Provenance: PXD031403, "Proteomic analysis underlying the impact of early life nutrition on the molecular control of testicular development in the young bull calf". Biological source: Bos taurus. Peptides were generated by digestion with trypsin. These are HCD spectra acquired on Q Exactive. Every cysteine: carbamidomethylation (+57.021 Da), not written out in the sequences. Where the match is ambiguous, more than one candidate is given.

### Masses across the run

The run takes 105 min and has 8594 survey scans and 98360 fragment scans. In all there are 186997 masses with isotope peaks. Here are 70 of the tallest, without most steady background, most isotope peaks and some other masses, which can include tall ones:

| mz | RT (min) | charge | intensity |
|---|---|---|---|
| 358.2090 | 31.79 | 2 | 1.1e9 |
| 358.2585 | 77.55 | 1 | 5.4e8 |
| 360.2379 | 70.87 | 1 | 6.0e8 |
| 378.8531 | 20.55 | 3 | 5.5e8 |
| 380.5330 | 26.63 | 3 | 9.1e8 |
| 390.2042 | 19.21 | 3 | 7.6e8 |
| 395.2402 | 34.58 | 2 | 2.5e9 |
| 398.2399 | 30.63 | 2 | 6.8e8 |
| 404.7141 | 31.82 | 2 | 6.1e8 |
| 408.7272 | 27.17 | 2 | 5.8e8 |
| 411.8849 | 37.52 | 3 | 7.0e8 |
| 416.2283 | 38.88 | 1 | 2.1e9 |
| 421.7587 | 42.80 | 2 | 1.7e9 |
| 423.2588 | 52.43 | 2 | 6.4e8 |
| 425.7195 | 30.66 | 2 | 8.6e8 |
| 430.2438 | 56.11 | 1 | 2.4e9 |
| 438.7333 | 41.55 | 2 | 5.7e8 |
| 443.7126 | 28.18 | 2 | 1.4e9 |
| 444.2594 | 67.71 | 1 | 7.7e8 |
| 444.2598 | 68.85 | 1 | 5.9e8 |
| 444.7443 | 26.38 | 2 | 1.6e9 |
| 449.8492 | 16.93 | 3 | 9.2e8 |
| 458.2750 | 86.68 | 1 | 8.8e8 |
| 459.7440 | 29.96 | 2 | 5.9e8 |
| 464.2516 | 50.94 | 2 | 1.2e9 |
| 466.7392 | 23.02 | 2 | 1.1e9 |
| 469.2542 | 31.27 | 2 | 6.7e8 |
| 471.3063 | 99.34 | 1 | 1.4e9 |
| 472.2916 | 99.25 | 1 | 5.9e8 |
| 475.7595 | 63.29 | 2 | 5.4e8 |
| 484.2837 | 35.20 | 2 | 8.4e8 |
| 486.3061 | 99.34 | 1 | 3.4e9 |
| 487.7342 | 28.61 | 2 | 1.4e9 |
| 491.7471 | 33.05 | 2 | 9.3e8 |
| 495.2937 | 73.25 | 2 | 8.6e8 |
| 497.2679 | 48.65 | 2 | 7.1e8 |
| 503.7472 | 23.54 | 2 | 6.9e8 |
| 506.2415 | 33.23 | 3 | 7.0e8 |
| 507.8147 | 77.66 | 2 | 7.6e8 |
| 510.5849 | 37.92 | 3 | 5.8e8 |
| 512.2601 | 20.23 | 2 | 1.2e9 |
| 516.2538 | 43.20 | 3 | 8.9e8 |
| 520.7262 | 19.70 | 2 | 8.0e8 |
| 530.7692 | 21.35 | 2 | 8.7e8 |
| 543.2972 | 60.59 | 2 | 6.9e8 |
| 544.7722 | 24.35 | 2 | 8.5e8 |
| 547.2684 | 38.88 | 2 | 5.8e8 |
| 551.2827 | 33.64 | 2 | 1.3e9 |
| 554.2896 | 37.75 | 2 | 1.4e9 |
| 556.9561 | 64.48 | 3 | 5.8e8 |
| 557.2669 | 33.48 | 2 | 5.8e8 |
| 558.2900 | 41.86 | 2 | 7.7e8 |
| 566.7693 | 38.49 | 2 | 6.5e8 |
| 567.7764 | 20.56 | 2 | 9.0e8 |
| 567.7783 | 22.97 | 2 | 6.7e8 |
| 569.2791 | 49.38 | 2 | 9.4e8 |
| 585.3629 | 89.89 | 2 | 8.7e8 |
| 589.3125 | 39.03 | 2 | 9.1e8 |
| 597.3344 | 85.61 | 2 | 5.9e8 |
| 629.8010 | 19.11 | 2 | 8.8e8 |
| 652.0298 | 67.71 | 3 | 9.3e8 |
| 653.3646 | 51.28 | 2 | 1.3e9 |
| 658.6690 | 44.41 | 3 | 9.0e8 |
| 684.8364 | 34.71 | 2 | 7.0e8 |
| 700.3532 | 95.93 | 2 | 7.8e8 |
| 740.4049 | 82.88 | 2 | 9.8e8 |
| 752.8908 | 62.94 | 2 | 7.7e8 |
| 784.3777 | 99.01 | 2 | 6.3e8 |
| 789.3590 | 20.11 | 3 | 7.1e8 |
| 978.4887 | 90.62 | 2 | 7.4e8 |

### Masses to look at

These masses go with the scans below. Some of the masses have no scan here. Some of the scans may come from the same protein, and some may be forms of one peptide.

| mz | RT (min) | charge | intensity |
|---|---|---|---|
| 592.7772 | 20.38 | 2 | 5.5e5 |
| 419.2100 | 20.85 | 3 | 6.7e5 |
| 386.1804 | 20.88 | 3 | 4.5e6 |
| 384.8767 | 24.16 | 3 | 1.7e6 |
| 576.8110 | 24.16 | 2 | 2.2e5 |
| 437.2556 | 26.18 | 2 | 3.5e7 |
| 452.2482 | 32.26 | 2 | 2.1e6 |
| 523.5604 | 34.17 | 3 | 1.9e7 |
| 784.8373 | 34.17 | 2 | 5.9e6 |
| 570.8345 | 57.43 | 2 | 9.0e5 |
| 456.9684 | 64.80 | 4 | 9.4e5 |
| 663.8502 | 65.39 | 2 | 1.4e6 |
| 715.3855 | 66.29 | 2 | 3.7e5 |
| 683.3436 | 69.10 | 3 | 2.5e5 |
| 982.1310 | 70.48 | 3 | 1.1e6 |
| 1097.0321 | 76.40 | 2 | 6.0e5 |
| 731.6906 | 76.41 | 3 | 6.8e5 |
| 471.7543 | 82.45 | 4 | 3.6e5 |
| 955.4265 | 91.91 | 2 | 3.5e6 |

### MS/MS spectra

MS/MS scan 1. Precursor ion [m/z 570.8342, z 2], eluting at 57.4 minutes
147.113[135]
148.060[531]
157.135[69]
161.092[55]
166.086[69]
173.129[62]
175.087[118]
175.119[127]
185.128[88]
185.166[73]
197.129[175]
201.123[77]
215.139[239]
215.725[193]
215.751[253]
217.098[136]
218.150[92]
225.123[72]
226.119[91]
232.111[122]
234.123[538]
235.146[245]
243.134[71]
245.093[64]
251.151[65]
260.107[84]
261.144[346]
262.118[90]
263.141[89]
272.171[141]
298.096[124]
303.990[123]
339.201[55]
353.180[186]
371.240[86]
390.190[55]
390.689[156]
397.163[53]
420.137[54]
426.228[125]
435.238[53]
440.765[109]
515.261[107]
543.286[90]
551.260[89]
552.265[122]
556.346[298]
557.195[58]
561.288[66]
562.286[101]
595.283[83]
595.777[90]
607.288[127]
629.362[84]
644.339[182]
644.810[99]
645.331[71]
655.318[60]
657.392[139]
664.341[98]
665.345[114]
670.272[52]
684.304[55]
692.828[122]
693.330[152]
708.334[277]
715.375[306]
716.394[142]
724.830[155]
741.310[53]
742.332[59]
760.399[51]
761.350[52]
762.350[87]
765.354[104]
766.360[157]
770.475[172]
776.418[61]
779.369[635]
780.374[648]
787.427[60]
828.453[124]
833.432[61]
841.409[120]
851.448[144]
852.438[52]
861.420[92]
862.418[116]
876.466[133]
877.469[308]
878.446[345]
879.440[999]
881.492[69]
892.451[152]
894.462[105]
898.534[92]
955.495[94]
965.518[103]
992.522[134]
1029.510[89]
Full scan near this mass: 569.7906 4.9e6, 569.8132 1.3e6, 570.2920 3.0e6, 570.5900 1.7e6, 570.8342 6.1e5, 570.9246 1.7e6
Fragment assignments:
147.11: y(1)
218.15: y(2)
556.35: y(5)
657.39: y(6)
770.48: y(7)
898.53: y(8)
243.13: b(2)
201.12: y(2)-NH3
440.77: y(8)-H2O(2+)
225.12: b(2)-H2O
353.18: b(3)-H2O
665.35: b(6)-NH3
215.14: a(2)
Candidate: EIQLTPQIAK
How sure: high, 90%
Protein: [histone-H3]-N(6),N(6)-dimethyl-L-lysine(4) FAD-dependent demethylase (KDM1B, A0A3Q1LGR3)
Likely interfering peptide: NFCVCHLATGDM[Oxidation]LR, charge 3, m/z 570.59; its peaks: y(1) 175.12, b(2) 262.12, y(3) 435.24, y(5) 607.29, y(6) 708.33, y(7) 779.37, y(8) 892.45, y(9) 1029.51

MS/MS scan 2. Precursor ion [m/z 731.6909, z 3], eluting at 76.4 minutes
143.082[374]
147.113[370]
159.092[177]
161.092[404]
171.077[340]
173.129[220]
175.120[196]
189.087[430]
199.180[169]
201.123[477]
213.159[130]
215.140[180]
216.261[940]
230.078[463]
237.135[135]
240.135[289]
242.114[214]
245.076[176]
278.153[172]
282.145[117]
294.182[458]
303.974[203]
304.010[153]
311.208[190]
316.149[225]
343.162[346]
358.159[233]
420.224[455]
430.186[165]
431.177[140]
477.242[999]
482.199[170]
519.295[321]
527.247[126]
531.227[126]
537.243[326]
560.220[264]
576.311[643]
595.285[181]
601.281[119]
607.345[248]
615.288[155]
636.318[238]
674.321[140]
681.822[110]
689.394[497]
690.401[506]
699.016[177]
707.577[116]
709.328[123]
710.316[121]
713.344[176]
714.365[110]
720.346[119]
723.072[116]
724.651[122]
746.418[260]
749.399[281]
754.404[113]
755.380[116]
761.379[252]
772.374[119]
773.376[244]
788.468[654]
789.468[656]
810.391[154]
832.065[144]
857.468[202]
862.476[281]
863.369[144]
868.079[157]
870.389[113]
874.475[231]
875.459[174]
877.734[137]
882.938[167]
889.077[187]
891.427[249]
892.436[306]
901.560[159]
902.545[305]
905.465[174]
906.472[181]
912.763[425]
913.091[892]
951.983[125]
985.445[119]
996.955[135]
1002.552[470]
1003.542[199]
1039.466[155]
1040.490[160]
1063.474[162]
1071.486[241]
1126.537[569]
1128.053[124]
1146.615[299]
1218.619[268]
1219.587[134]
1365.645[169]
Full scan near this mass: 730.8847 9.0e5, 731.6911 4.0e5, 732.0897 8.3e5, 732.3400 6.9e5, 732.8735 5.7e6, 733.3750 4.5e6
Fragment assignments:
147.11: y(1)
278.15: y(2)
420.22: y(4)
519.30: y(5)
746.42: y(7)
874.48: y(8)
1002.55: y(10)
1218.62: y(12)
1365.65: y(13)
230.08: b(2)
343.16: b(3)
430.19: b(4)
527.25: b(5)
857.47: y(8)-NH3
674.32: y(13)-H2O(2+)
810.39: b(8)-H2O
Candidate: NDLSPTTVM[Oxidation]SEGAQNIVAAMK
How sure: very high, 99%
Protein: Flavin reductase (NADPH) (BLVRB, P52556)
Likely interfering peptide: SDIDEIVLVGGSTR, charge 2, m/z 730.88; its peaks: y(1) 175.12, b(3) 316.15, b(4) 431.18, y(5) 477.24, b(5) 560.22, y(6) 576.31, y(7) 689.39, b(7) 772.37, y(8) 788.47

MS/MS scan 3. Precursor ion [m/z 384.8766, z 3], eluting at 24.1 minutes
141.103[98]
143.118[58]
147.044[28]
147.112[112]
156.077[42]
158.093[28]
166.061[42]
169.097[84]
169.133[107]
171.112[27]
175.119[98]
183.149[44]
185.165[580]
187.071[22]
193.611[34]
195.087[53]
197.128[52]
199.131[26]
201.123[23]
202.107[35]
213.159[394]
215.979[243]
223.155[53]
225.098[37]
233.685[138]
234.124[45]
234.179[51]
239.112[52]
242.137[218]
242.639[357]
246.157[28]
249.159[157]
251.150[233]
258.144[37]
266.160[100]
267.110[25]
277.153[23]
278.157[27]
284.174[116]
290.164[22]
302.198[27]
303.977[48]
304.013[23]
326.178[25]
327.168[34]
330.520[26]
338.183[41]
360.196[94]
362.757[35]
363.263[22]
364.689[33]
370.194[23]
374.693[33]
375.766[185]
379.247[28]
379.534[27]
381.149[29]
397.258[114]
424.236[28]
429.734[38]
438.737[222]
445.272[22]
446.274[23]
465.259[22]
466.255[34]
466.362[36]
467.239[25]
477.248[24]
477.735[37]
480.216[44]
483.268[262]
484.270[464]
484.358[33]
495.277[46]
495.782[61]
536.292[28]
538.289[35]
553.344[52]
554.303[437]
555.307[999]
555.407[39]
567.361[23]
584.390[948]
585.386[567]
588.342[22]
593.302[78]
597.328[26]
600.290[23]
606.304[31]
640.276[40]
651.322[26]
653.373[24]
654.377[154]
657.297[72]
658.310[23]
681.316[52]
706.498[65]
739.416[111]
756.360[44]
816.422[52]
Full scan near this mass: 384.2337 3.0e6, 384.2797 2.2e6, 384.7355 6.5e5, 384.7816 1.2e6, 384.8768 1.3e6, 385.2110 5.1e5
Fragment assignments:
147.11: y(1)
284.17: y(2)
397.26: y(3)
199.13: y(3)(2+)
553.34: y(5)
739.42: y(7)
438.74: y(8)(2+)
495.28: y(9)(2+)
330.52: y(9)(3+)
277.15: b(2)
657.30: b(6)
756.36: b(7)
266.16: y(2)-H2O
379.25: y(3)-H2O
429.73: y(8)-H2O(2+)
249.16: a(2)
Candidate: YLHGEGVIHK
How sure: high, 90%
Protein: Receptor-interacting serine/threonine-protein kinase 1 (RIPK1, A0AAF6DMH7)

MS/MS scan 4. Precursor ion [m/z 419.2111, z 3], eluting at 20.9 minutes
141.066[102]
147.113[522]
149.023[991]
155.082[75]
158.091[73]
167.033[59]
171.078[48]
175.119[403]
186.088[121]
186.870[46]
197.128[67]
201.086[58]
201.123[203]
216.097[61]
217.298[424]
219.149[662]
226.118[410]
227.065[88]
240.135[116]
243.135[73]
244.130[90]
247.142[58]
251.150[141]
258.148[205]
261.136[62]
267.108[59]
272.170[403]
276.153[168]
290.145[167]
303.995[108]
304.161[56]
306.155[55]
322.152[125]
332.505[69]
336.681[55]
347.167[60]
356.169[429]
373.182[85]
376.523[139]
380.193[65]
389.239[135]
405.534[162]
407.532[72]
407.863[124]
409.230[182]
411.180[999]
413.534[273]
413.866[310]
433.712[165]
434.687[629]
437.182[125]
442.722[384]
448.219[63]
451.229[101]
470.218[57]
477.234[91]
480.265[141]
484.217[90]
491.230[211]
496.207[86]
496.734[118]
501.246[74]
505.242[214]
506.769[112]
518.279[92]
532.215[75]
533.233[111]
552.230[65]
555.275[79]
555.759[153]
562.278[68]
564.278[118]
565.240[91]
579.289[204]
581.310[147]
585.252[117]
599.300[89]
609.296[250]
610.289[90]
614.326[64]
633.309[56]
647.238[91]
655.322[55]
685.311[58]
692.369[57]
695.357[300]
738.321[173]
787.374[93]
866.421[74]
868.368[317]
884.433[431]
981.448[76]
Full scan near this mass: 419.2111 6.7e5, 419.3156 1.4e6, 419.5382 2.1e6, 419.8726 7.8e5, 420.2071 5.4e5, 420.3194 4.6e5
Fragment assignments:
175.12: y(1)
272.17: y(2)
409.23: y(3)
480.27: y(4)
581.31: y(5)
695.36: y(6)
448.22: y(8)(2+)
505.24: y(10)(2+)
247.14: b(2)
304.16: b(3)
158.09: y(1)-NH3
564.28: y(5)-NH3
496.73: y(10)-NH3(2+)
484.22: b(10)-NH3(2+)
219.15: a(2)
413.53: precursor-NH3(3+)
186.09: int(GGA)
306.16: int(AHP)
413.87: precursor-NH3(3+) isotope
Candidate: FVGGAENTAHPR
How sure: very high, 99%
Protein: Insulin-like growth factor-binding protein 5 (IGFBP5, Q05717)
Likely interfering peptide: IHEAQIQDM[Oxidation]R, charge 3, m/z 419.54; its peaks: b(2) 251.15, y(2) 322.15, b(3) 380.19, y(3) 437.18, b(4) 451.23, y(4) 565.24, b(5) 579.29, b(6) 692.37

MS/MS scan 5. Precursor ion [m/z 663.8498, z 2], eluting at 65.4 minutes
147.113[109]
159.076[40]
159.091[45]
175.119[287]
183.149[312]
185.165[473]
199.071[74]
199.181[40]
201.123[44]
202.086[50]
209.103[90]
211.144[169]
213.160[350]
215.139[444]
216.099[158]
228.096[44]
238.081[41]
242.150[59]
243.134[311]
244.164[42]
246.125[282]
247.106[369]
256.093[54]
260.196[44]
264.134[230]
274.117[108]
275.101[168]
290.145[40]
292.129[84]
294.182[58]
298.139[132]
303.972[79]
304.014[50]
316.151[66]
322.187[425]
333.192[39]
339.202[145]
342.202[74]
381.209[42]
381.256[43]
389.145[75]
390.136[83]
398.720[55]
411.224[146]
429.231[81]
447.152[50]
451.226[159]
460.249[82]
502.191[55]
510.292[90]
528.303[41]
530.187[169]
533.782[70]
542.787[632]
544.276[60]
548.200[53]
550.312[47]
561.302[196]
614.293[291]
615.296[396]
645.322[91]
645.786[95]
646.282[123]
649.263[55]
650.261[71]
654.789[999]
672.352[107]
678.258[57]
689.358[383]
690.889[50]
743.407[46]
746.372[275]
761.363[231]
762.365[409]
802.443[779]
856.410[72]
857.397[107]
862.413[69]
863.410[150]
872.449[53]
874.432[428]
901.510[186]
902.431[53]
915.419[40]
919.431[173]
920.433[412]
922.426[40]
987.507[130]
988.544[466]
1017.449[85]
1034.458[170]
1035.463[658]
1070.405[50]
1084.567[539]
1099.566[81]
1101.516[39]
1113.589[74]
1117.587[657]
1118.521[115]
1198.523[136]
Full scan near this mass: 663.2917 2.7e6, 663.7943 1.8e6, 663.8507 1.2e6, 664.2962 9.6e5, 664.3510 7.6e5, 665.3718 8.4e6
Fragment assignments:
147.11: y(1)
294.18: y(2)
381.21: y(3)
544.28: y(4)
645.32: y(5)
746.37: y(6)
874.43: y(7)
987.51: y(8)
1084.57: y(9)
542.79: y(9)(2+)
243.13: b(2)
857.40: y(7)-NH3
533.78: y(9)-H2O(2+)
215.14: a(2)
Candidate: IEPLQTTYSFK
How sure: very high, 99%
Protein: Complement C1s subcomponent (MASP1, Q08DW4)
Likely interfering peptide: QYDGTFYEFR, charge 2, m/z 663.29; its peaks: y(1) 175.12, b(2) 292.13, y(2) 322.19, y(4) 614.29, y(5) 761.36, y(6) 862.41, y(7) 919.43, y(8) 1034.46

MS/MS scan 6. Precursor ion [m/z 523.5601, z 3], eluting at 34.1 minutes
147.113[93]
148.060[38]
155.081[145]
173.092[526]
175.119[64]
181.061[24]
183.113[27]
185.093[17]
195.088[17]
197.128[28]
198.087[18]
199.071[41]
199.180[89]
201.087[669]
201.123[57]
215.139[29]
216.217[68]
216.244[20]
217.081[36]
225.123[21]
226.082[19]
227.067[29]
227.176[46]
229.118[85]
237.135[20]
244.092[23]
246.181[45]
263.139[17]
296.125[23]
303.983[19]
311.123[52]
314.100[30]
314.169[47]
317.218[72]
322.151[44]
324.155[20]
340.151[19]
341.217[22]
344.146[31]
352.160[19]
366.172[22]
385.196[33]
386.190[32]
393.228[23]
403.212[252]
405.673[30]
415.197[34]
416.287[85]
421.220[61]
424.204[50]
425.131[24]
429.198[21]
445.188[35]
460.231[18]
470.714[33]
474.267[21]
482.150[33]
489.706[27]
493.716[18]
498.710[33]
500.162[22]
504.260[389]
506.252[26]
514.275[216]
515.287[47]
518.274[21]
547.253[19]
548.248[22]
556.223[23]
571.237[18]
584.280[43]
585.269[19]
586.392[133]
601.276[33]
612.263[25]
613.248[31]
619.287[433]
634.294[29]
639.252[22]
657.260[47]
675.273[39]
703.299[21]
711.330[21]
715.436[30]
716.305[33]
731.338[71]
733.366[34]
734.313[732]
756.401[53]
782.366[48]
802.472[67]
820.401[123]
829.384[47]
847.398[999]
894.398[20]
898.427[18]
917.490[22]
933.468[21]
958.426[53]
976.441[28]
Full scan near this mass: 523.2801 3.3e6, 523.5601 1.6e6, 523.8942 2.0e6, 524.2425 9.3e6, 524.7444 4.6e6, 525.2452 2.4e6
Fragment assignments:
148.06: y(1)
311.12: y(2)
547.25: y(4)
634.29: y(5)
731.34: y(6)
366.17: y(6)(2+)
894.40: y(7)
703.30: y(12)(2+)
675.27: b(6)
556.22: b(5)-H2O
657.26: b(6)-H2O
571.24: b(10)-H2O(2+)
Candidate: YDGHTTYPSHVYE
How sure: high, 90%
Protein: Flavin reductase (NADPH) (BLVRB, P52556)
Likely interfering peptide: AELDDTPMR, charge 2, m/z 524.24; its peaks: y(1) 175.12, b(2) 201.09, b(3) 314.17, y(3) 403.21, b(4) 429.20, y(4) 504.26, y(5) 619.29, y(6) 734.31, y(7) 847.40, y(8) 976.44

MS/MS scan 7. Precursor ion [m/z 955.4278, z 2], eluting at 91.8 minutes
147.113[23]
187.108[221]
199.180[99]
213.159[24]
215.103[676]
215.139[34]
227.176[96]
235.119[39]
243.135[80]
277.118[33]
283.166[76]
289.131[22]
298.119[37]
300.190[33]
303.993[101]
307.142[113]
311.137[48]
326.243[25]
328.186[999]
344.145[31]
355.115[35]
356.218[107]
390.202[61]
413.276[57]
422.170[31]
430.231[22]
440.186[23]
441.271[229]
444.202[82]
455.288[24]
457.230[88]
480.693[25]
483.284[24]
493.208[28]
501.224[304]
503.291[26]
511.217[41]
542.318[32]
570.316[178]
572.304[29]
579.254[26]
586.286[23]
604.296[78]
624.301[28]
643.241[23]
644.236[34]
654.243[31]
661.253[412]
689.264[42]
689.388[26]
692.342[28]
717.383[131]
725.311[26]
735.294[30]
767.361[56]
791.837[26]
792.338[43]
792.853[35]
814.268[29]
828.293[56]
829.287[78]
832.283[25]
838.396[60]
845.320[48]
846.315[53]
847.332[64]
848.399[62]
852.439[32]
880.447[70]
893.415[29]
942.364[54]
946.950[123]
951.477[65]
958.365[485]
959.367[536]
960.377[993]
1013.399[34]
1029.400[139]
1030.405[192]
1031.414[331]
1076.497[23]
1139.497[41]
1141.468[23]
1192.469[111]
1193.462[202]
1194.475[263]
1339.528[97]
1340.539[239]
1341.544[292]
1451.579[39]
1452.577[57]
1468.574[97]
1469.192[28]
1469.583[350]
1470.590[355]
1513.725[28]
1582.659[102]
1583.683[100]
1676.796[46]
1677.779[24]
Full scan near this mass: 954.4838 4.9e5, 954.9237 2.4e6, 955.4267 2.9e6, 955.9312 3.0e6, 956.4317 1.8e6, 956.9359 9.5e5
Fragment assignments:
147.11: y(1)
444.20: y(3)
960.38: y(8)
480.69: y(8)(2+)
1582.66: y(14)
791.84: y(14)(2+)
213.16: b(2)
328.19: b(3)
942.36: y(8)-H2O
725.31: b(14)-NH3(2+)
300.19: a(3)
792.34: y(14)(2+) isotope
Candidate: VLDHAM[Oxidation]IGPEGTDNCHK
How sure: low, 45%
Protein: Beta-catenin-like protein 1 (CTNNBL1, O62703), if the peptide is right

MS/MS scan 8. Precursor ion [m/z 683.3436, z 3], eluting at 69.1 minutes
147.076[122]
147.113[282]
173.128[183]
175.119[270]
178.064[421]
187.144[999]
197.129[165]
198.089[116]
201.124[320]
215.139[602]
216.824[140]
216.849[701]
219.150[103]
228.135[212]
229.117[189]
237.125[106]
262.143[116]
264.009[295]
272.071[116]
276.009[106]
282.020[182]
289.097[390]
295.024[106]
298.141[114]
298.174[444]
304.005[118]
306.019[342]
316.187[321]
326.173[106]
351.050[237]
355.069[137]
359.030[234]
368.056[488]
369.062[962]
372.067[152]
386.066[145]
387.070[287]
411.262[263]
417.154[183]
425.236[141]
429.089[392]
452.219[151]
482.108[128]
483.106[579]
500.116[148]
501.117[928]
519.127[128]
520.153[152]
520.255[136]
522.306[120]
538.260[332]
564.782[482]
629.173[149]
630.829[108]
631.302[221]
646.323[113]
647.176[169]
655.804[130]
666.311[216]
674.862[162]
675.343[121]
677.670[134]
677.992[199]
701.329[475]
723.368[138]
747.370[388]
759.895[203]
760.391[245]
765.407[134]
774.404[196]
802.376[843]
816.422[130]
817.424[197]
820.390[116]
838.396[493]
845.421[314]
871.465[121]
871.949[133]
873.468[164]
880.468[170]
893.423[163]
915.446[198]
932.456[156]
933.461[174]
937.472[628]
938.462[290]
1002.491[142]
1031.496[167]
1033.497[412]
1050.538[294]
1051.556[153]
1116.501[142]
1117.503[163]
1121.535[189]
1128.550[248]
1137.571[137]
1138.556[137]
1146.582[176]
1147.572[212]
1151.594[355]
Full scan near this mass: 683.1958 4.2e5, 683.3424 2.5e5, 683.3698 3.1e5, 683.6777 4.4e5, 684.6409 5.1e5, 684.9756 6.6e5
Fragment assignments:
147.11: y(1)
817.42: y(6)
932.46: y(7)
1033.50: y(8)
1146.58: y(9)
759.90: y(13)(2+)
880.47: y(15)(2+)
289.10: b(2)
417.15: b(3)
871.47: y(15)-H2O(2+)
871.95: y(15)-NH3(2+)
272.07: b(2)-NH3
677.67: precursor-NH3(3+)
760.39: y(13)(2+) isotope
933.46: y(7) isotope
Candidate: CQQLSATILTDHQYLEK
How sure: high, 90%
Protein: Protection of telomeres protein 1 (POT1, A0AAA9T0Y5)

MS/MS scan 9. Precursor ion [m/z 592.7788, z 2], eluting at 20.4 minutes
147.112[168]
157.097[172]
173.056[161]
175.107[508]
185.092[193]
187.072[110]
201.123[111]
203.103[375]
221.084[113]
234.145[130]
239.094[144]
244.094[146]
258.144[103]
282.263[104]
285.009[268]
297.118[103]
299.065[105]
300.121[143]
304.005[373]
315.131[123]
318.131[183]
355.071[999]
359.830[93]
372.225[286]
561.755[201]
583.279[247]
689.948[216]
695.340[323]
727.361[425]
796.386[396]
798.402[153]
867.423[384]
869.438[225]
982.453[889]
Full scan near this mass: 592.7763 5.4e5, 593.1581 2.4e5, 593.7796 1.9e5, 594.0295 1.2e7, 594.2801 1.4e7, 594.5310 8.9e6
Fragment assignments:
147.11: y(1)
234.15: y(2)
695.34: y(6)
796.39: y(7)
867.42: y(8)
982.45: y(9)
203.10: b(2)
318.13: b(3)
185.09: b(2)-H2O
300.12: b(3)-H2O
175.11: a(2)
187.07: int(DA)
201.12: int(SL)
Candidate: TTDATCTSLSK
How sure: very high, 99%
Protein: F-box/LRR-repeat protein 20 (FBXL20, Q58DG6)

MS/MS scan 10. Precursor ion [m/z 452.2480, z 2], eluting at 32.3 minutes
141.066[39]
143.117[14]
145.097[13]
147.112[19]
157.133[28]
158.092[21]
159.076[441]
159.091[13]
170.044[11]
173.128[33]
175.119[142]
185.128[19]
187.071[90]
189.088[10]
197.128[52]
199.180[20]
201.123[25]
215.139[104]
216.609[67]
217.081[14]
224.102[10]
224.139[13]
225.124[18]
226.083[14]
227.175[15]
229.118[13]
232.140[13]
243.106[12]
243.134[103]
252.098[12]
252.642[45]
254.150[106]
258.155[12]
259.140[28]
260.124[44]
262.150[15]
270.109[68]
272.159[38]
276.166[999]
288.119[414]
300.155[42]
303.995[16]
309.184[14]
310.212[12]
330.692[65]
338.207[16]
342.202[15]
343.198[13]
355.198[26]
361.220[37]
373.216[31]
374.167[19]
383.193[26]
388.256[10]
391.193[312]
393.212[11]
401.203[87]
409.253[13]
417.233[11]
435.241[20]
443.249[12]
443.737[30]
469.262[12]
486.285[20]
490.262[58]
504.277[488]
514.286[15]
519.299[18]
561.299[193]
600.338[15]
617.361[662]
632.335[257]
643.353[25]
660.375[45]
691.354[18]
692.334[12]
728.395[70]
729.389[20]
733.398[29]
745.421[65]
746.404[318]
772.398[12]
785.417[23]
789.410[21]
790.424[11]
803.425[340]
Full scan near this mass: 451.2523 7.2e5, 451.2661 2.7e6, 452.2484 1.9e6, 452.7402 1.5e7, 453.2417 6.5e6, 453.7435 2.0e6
Fragment assignments:
175.12: y(1)
262.15: y(2)
361.22: y(3)
490.26: y(4)
561.30: y(5)
632.34: y(6)
745.42: y(7)
373.22: y(7)(2+)
159.08: b(2)
272.16: b(3)
343.20: b(4)
158.09: y(1)-NH3
728.40: y(7)-NH3
141.07: b(2)-H2O
254.15: b(3)-H2O
443.25: precursor-H2O(2+)
443.74: precursor-NH3(2+)
300.16: int(AEV)
Candidate: ASLAAEVSR
How sure: high, 90%
Next best: GTLQLESR (very low, 10%)
Protein: Citramalyl-CoA lyase, mitochondrial (CLYBL, A6QL68)

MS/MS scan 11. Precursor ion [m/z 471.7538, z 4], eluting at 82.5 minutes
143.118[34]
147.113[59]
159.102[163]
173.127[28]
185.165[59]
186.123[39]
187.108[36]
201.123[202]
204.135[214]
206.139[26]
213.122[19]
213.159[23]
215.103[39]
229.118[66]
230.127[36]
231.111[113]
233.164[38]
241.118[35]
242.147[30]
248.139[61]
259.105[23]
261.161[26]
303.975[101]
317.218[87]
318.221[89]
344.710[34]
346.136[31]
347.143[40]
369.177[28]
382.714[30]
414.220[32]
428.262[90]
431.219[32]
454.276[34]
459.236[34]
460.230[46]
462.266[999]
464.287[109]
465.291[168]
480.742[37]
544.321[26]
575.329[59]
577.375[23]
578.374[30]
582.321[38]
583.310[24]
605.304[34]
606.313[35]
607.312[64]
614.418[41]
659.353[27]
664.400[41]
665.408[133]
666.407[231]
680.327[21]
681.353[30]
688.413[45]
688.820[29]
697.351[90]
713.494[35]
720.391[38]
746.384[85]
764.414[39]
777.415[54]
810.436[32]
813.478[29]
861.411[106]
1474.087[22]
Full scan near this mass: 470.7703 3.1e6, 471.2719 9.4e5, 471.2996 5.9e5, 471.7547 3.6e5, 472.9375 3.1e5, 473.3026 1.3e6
Fragment assignments:
147.11: y(1)
544.32: y(4)
659.35: y(5)
746.38: y(6)
861.41: y(7)
480.74: y(8)(2+)
229.12: b(2)
583.31: b(5)
697.35: b(6)
810.44: b(7)
462.27: b(8)(2+)
680.33: b(6)-NH3
201.12: a(2)
Candidate: DLKPENILVDSDFHIK as its M+1 isotope
How sure: very high, 99%
Protein: Receptor-interacting serine/threonine-protein kinase 1 (RIPK1, A0AAF6DMH7)

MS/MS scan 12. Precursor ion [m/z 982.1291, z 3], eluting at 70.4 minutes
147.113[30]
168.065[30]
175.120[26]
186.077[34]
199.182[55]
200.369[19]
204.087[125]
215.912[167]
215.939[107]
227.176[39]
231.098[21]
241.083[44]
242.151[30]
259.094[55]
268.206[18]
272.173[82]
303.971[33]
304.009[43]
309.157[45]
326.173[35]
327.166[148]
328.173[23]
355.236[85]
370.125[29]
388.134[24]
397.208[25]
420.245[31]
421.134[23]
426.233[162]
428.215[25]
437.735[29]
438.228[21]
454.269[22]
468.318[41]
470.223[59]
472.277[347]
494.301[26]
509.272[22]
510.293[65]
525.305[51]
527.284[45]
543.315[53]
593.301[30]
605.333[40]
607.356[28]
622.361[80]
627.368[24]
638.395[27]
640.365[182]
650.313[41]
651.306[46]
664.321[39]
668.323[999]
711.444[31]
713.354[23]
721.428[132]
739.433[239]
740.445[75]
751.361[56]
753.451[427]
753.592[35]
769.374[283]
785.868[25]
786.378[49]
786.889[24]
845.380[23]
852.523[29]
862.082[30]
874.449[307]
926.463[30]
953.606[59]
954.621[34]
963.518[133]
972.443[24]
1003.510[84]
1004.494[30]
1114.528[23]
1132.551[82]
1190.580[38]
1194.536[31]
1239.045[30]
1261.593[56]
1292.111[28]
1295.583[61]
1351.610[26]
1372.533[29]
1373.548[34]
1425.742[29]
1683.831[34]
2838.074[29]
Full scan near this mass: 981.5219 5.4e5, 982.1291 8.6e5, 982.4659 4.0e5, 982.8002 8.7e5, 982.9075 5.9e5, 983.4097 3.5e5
Fragment assignments:
147.11: y(1)
420.25: y(4)
664.32: y(6)
874.45: y(8)
437.74: y(8)(2+)
1003.51: y(9)
1132.55: y(10)
1261.59: y(11)
1239.05: y(21)(2+)
1295.58: y(22)(2+)
227.18: b(2)
355.24: b(3)
468.32: b(4)
852.52: b(7)
1425.74: b(12)
713.35: b(12)(2+)
1683.83: b(14)
1114.53: y(10)-H2O
769.37: b(13)-NH3(2+)
199.18: a(2)
326.17: int(PLD)
Candidate: LLQIIDREGEEEEEEEEPLDESSVK
How sure: very high, 99%
Protein: Beta-catenin-like protein 1 (CTNNBL1, O62703)

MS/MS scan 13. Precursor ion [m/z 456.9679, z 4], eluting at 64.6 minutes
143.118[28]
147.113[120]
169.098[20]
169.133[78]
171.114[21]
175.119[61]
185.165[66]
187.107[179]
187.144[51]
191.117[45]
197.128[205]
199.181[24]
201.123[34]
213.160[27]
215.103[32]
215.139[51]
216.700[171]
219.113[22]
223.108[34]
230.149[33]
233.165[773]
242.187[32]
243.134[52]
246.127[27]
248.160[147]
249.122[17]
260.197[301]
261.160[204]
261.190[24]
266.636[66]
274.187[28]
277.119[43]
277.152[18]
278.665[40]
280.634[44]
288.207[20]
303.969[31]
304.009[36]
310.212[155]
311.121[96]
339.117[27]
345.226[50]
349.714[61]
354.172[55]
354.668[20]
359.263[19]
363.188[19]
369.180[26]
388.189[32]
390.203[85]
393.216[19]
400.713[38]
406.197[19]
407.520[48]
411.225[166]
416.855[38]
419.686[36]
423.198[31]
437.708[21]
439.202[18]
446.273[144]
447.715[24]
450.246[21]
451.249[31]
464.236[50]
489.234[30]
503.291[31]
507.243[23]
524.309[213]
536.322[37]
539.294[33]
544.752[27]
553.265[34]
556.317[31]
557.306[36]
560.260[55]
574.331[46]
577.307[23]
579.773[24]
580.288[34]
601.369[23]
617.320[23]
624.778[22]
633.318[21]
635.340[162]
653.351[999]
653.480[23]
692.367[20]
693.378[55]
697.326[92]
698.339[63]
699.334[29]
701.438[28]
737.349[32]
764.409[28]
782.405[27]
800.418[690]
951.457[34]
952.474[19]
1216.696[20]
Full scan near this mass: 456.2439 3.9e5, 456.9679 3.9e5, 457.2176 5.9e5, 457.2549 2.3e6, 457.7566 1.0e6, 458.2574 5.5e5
Fragment assignments:
147.11: y(1)
363.19: y(3)
464.24: y(4)
737.35: y(6)
369.18: y(6)(2+)
437.71: y(7)(2+)
423.20: b(4)
560.26: b(5)
280.63: b(5)(2+)
354.17: b(6)(2+)
419.69: b(7)(2+)
951.46: b(8)
544.75: b(9)(2+)
624.78: b(10)(2+)
416.86: b(10)(3+)
Candidate: HDLGHFMLHCLTTDK
How sure: high, 90%
Protein: Flavin reductase (NADPH) (BLVRB, P52556)
Likely interfering peptide: LFELYTK, charge 2, m/z 457.25; its peaks: y(2) 248.16, b(2) 261.16, b(3) 390.20, y(3) 411.23, b(4) 503.29, y(4) 524.31, y(5) 653.35, y(6) 800.42

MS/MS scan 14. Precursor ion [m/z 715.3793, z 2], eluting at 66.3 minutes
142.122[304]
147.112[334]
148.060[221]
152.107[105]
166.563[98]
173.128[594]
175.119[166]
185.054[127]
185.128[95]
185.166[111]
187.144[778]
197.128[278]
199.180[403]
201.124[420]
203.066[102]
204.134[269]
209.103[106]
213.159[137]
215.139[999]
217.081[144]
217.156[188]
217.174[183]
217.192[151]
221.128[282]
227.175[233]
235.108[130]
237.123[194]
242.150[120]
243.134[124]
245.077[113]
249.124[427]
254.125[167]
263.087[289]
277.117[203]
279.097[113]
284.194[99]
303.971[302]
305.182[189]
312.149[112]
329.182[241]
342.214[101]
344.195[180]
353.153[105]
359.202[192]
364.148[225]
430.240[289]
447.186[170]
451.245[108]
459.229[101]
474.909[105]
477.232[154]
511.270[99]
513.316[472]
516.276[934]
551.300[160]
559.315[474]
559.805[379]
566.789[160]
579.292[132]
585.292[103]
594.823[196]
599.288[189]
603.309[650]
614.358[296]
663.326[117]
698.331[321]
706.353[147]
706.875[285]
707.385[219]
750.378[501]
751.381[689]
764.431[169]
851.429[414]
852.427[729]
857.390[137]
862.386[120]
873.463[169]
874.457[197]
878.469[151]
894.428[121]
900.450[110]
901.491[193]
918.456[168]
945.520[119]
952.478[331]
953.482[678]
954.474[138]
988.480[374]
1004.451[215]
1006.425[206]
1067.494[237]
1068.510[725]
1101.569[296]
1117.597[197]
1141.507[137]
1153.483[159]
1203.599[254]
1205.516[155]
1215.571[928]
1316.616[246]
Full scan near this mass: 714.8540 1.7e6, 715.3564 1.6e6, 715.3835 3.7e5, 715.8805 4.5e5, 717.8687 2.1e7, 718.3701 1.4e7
Fragment assignments:
175.12: y(1)
359.20: y(3)
430.24: y(4)
614.36: y(6)
873.46: y(8)
988.48: y(9)
1101.57: y(10)
551.30: y(10)(2+)
201.12: b(2)
329.18: b(3)
312.15: b(3)-NH3
173.13: a(2)
706.88: precursor-NH3(2+)
Candidate: SLQIDCVAIAPSR
How sure: high, 90%
Protein: Receptor-interacting serine/threonine-protein kinase 1 (RIPK1, A0AAF6DMH7)
Likely interfering peptide: LTFDTTFSPNTGK, charge 2, m/z 714.85; its peaks: y(1) 147.11, y(2) 204.13, b(2) 215.14, y(3) 305.18, b(4) 477.23, y(5) 516.28, y(6) 603.31, y(7) 750.38, y(8) 851.43, y(9) 952.48, y(10) 1067.49

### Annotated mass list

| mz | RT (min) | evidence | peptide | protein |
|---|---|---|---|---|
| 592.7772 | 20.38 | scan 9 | TTDATCTSLSK | FBXL20 |
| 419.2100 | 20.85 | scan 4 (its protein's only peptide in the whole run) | FVGGAENTAHPR | IGFBP5 (rests on one peptide) |
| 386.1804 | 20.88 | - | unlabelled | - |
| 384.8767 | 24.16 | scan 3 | YLHGEGVIHK | RIPK1 |
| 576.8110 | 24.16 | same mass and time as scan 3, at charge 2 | YLHGEGVIHK | RIPK1 |
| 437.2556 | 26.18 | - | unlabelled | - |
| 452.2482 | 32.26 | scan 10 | ASLAAEVSR | CLYBL |
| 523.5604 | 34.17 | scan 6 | YDGHTTYPSHVYE | BLVRB |
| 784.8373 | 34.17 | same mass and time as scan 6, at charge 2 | YDGHTTYPSHVYE | BLVRB |
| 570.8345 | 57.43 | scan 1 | EIQLTPQIAK | KDM1B |
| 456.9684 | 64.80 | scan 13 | HDLGHFMLHCLTTDK | BLVRB |
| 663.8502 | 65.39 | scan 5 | IEPLQTTYSFK | MASP1 |
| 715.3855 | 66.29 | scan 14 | SLQIDCVAIAPSR | RIPK1 |
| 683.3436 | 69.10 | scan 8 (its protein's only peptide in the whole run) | CQQLSATILTDHQYLEK | POT1 (rests on one peptide) |
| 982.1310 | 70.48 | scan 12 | LLQIIDREGEEEEEEEEPLDESSVK | CTNNBL1 |
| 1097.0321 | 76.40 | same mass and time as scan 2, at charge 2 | NDLSPTTVM[Oxidation]SEGAQNIVAAMK | BLVRB |
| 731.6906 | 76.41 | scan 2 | NDLSPTTVM[Oxidation]SEGAQNIVAAMK | BLVRB |
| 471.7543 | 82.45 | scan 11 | DLKPENILVDSDFHIK as its M+1 isotope | RIPK1 |
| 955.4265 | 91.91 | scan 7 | VLDHAM[Oxidation]IGPEGTDNCHK (only a guess) | CTNNBL1, if the peptide is right |

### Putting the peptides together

- Scans 2, 6 and 13: 3 peptides of Flavin reductase (NADPH) (BLVRB, P52556). These scans cover residues 79-99 and 179-206 of its 206 residues.
- Scans 3, 11 and 14: 3 peptides of Receptor-interacting serine/threonine-protein kinase 1 (RIPK1, A0AAF6DMH7). These scans cover residues 128-153 and 320-332 of its 669 residues.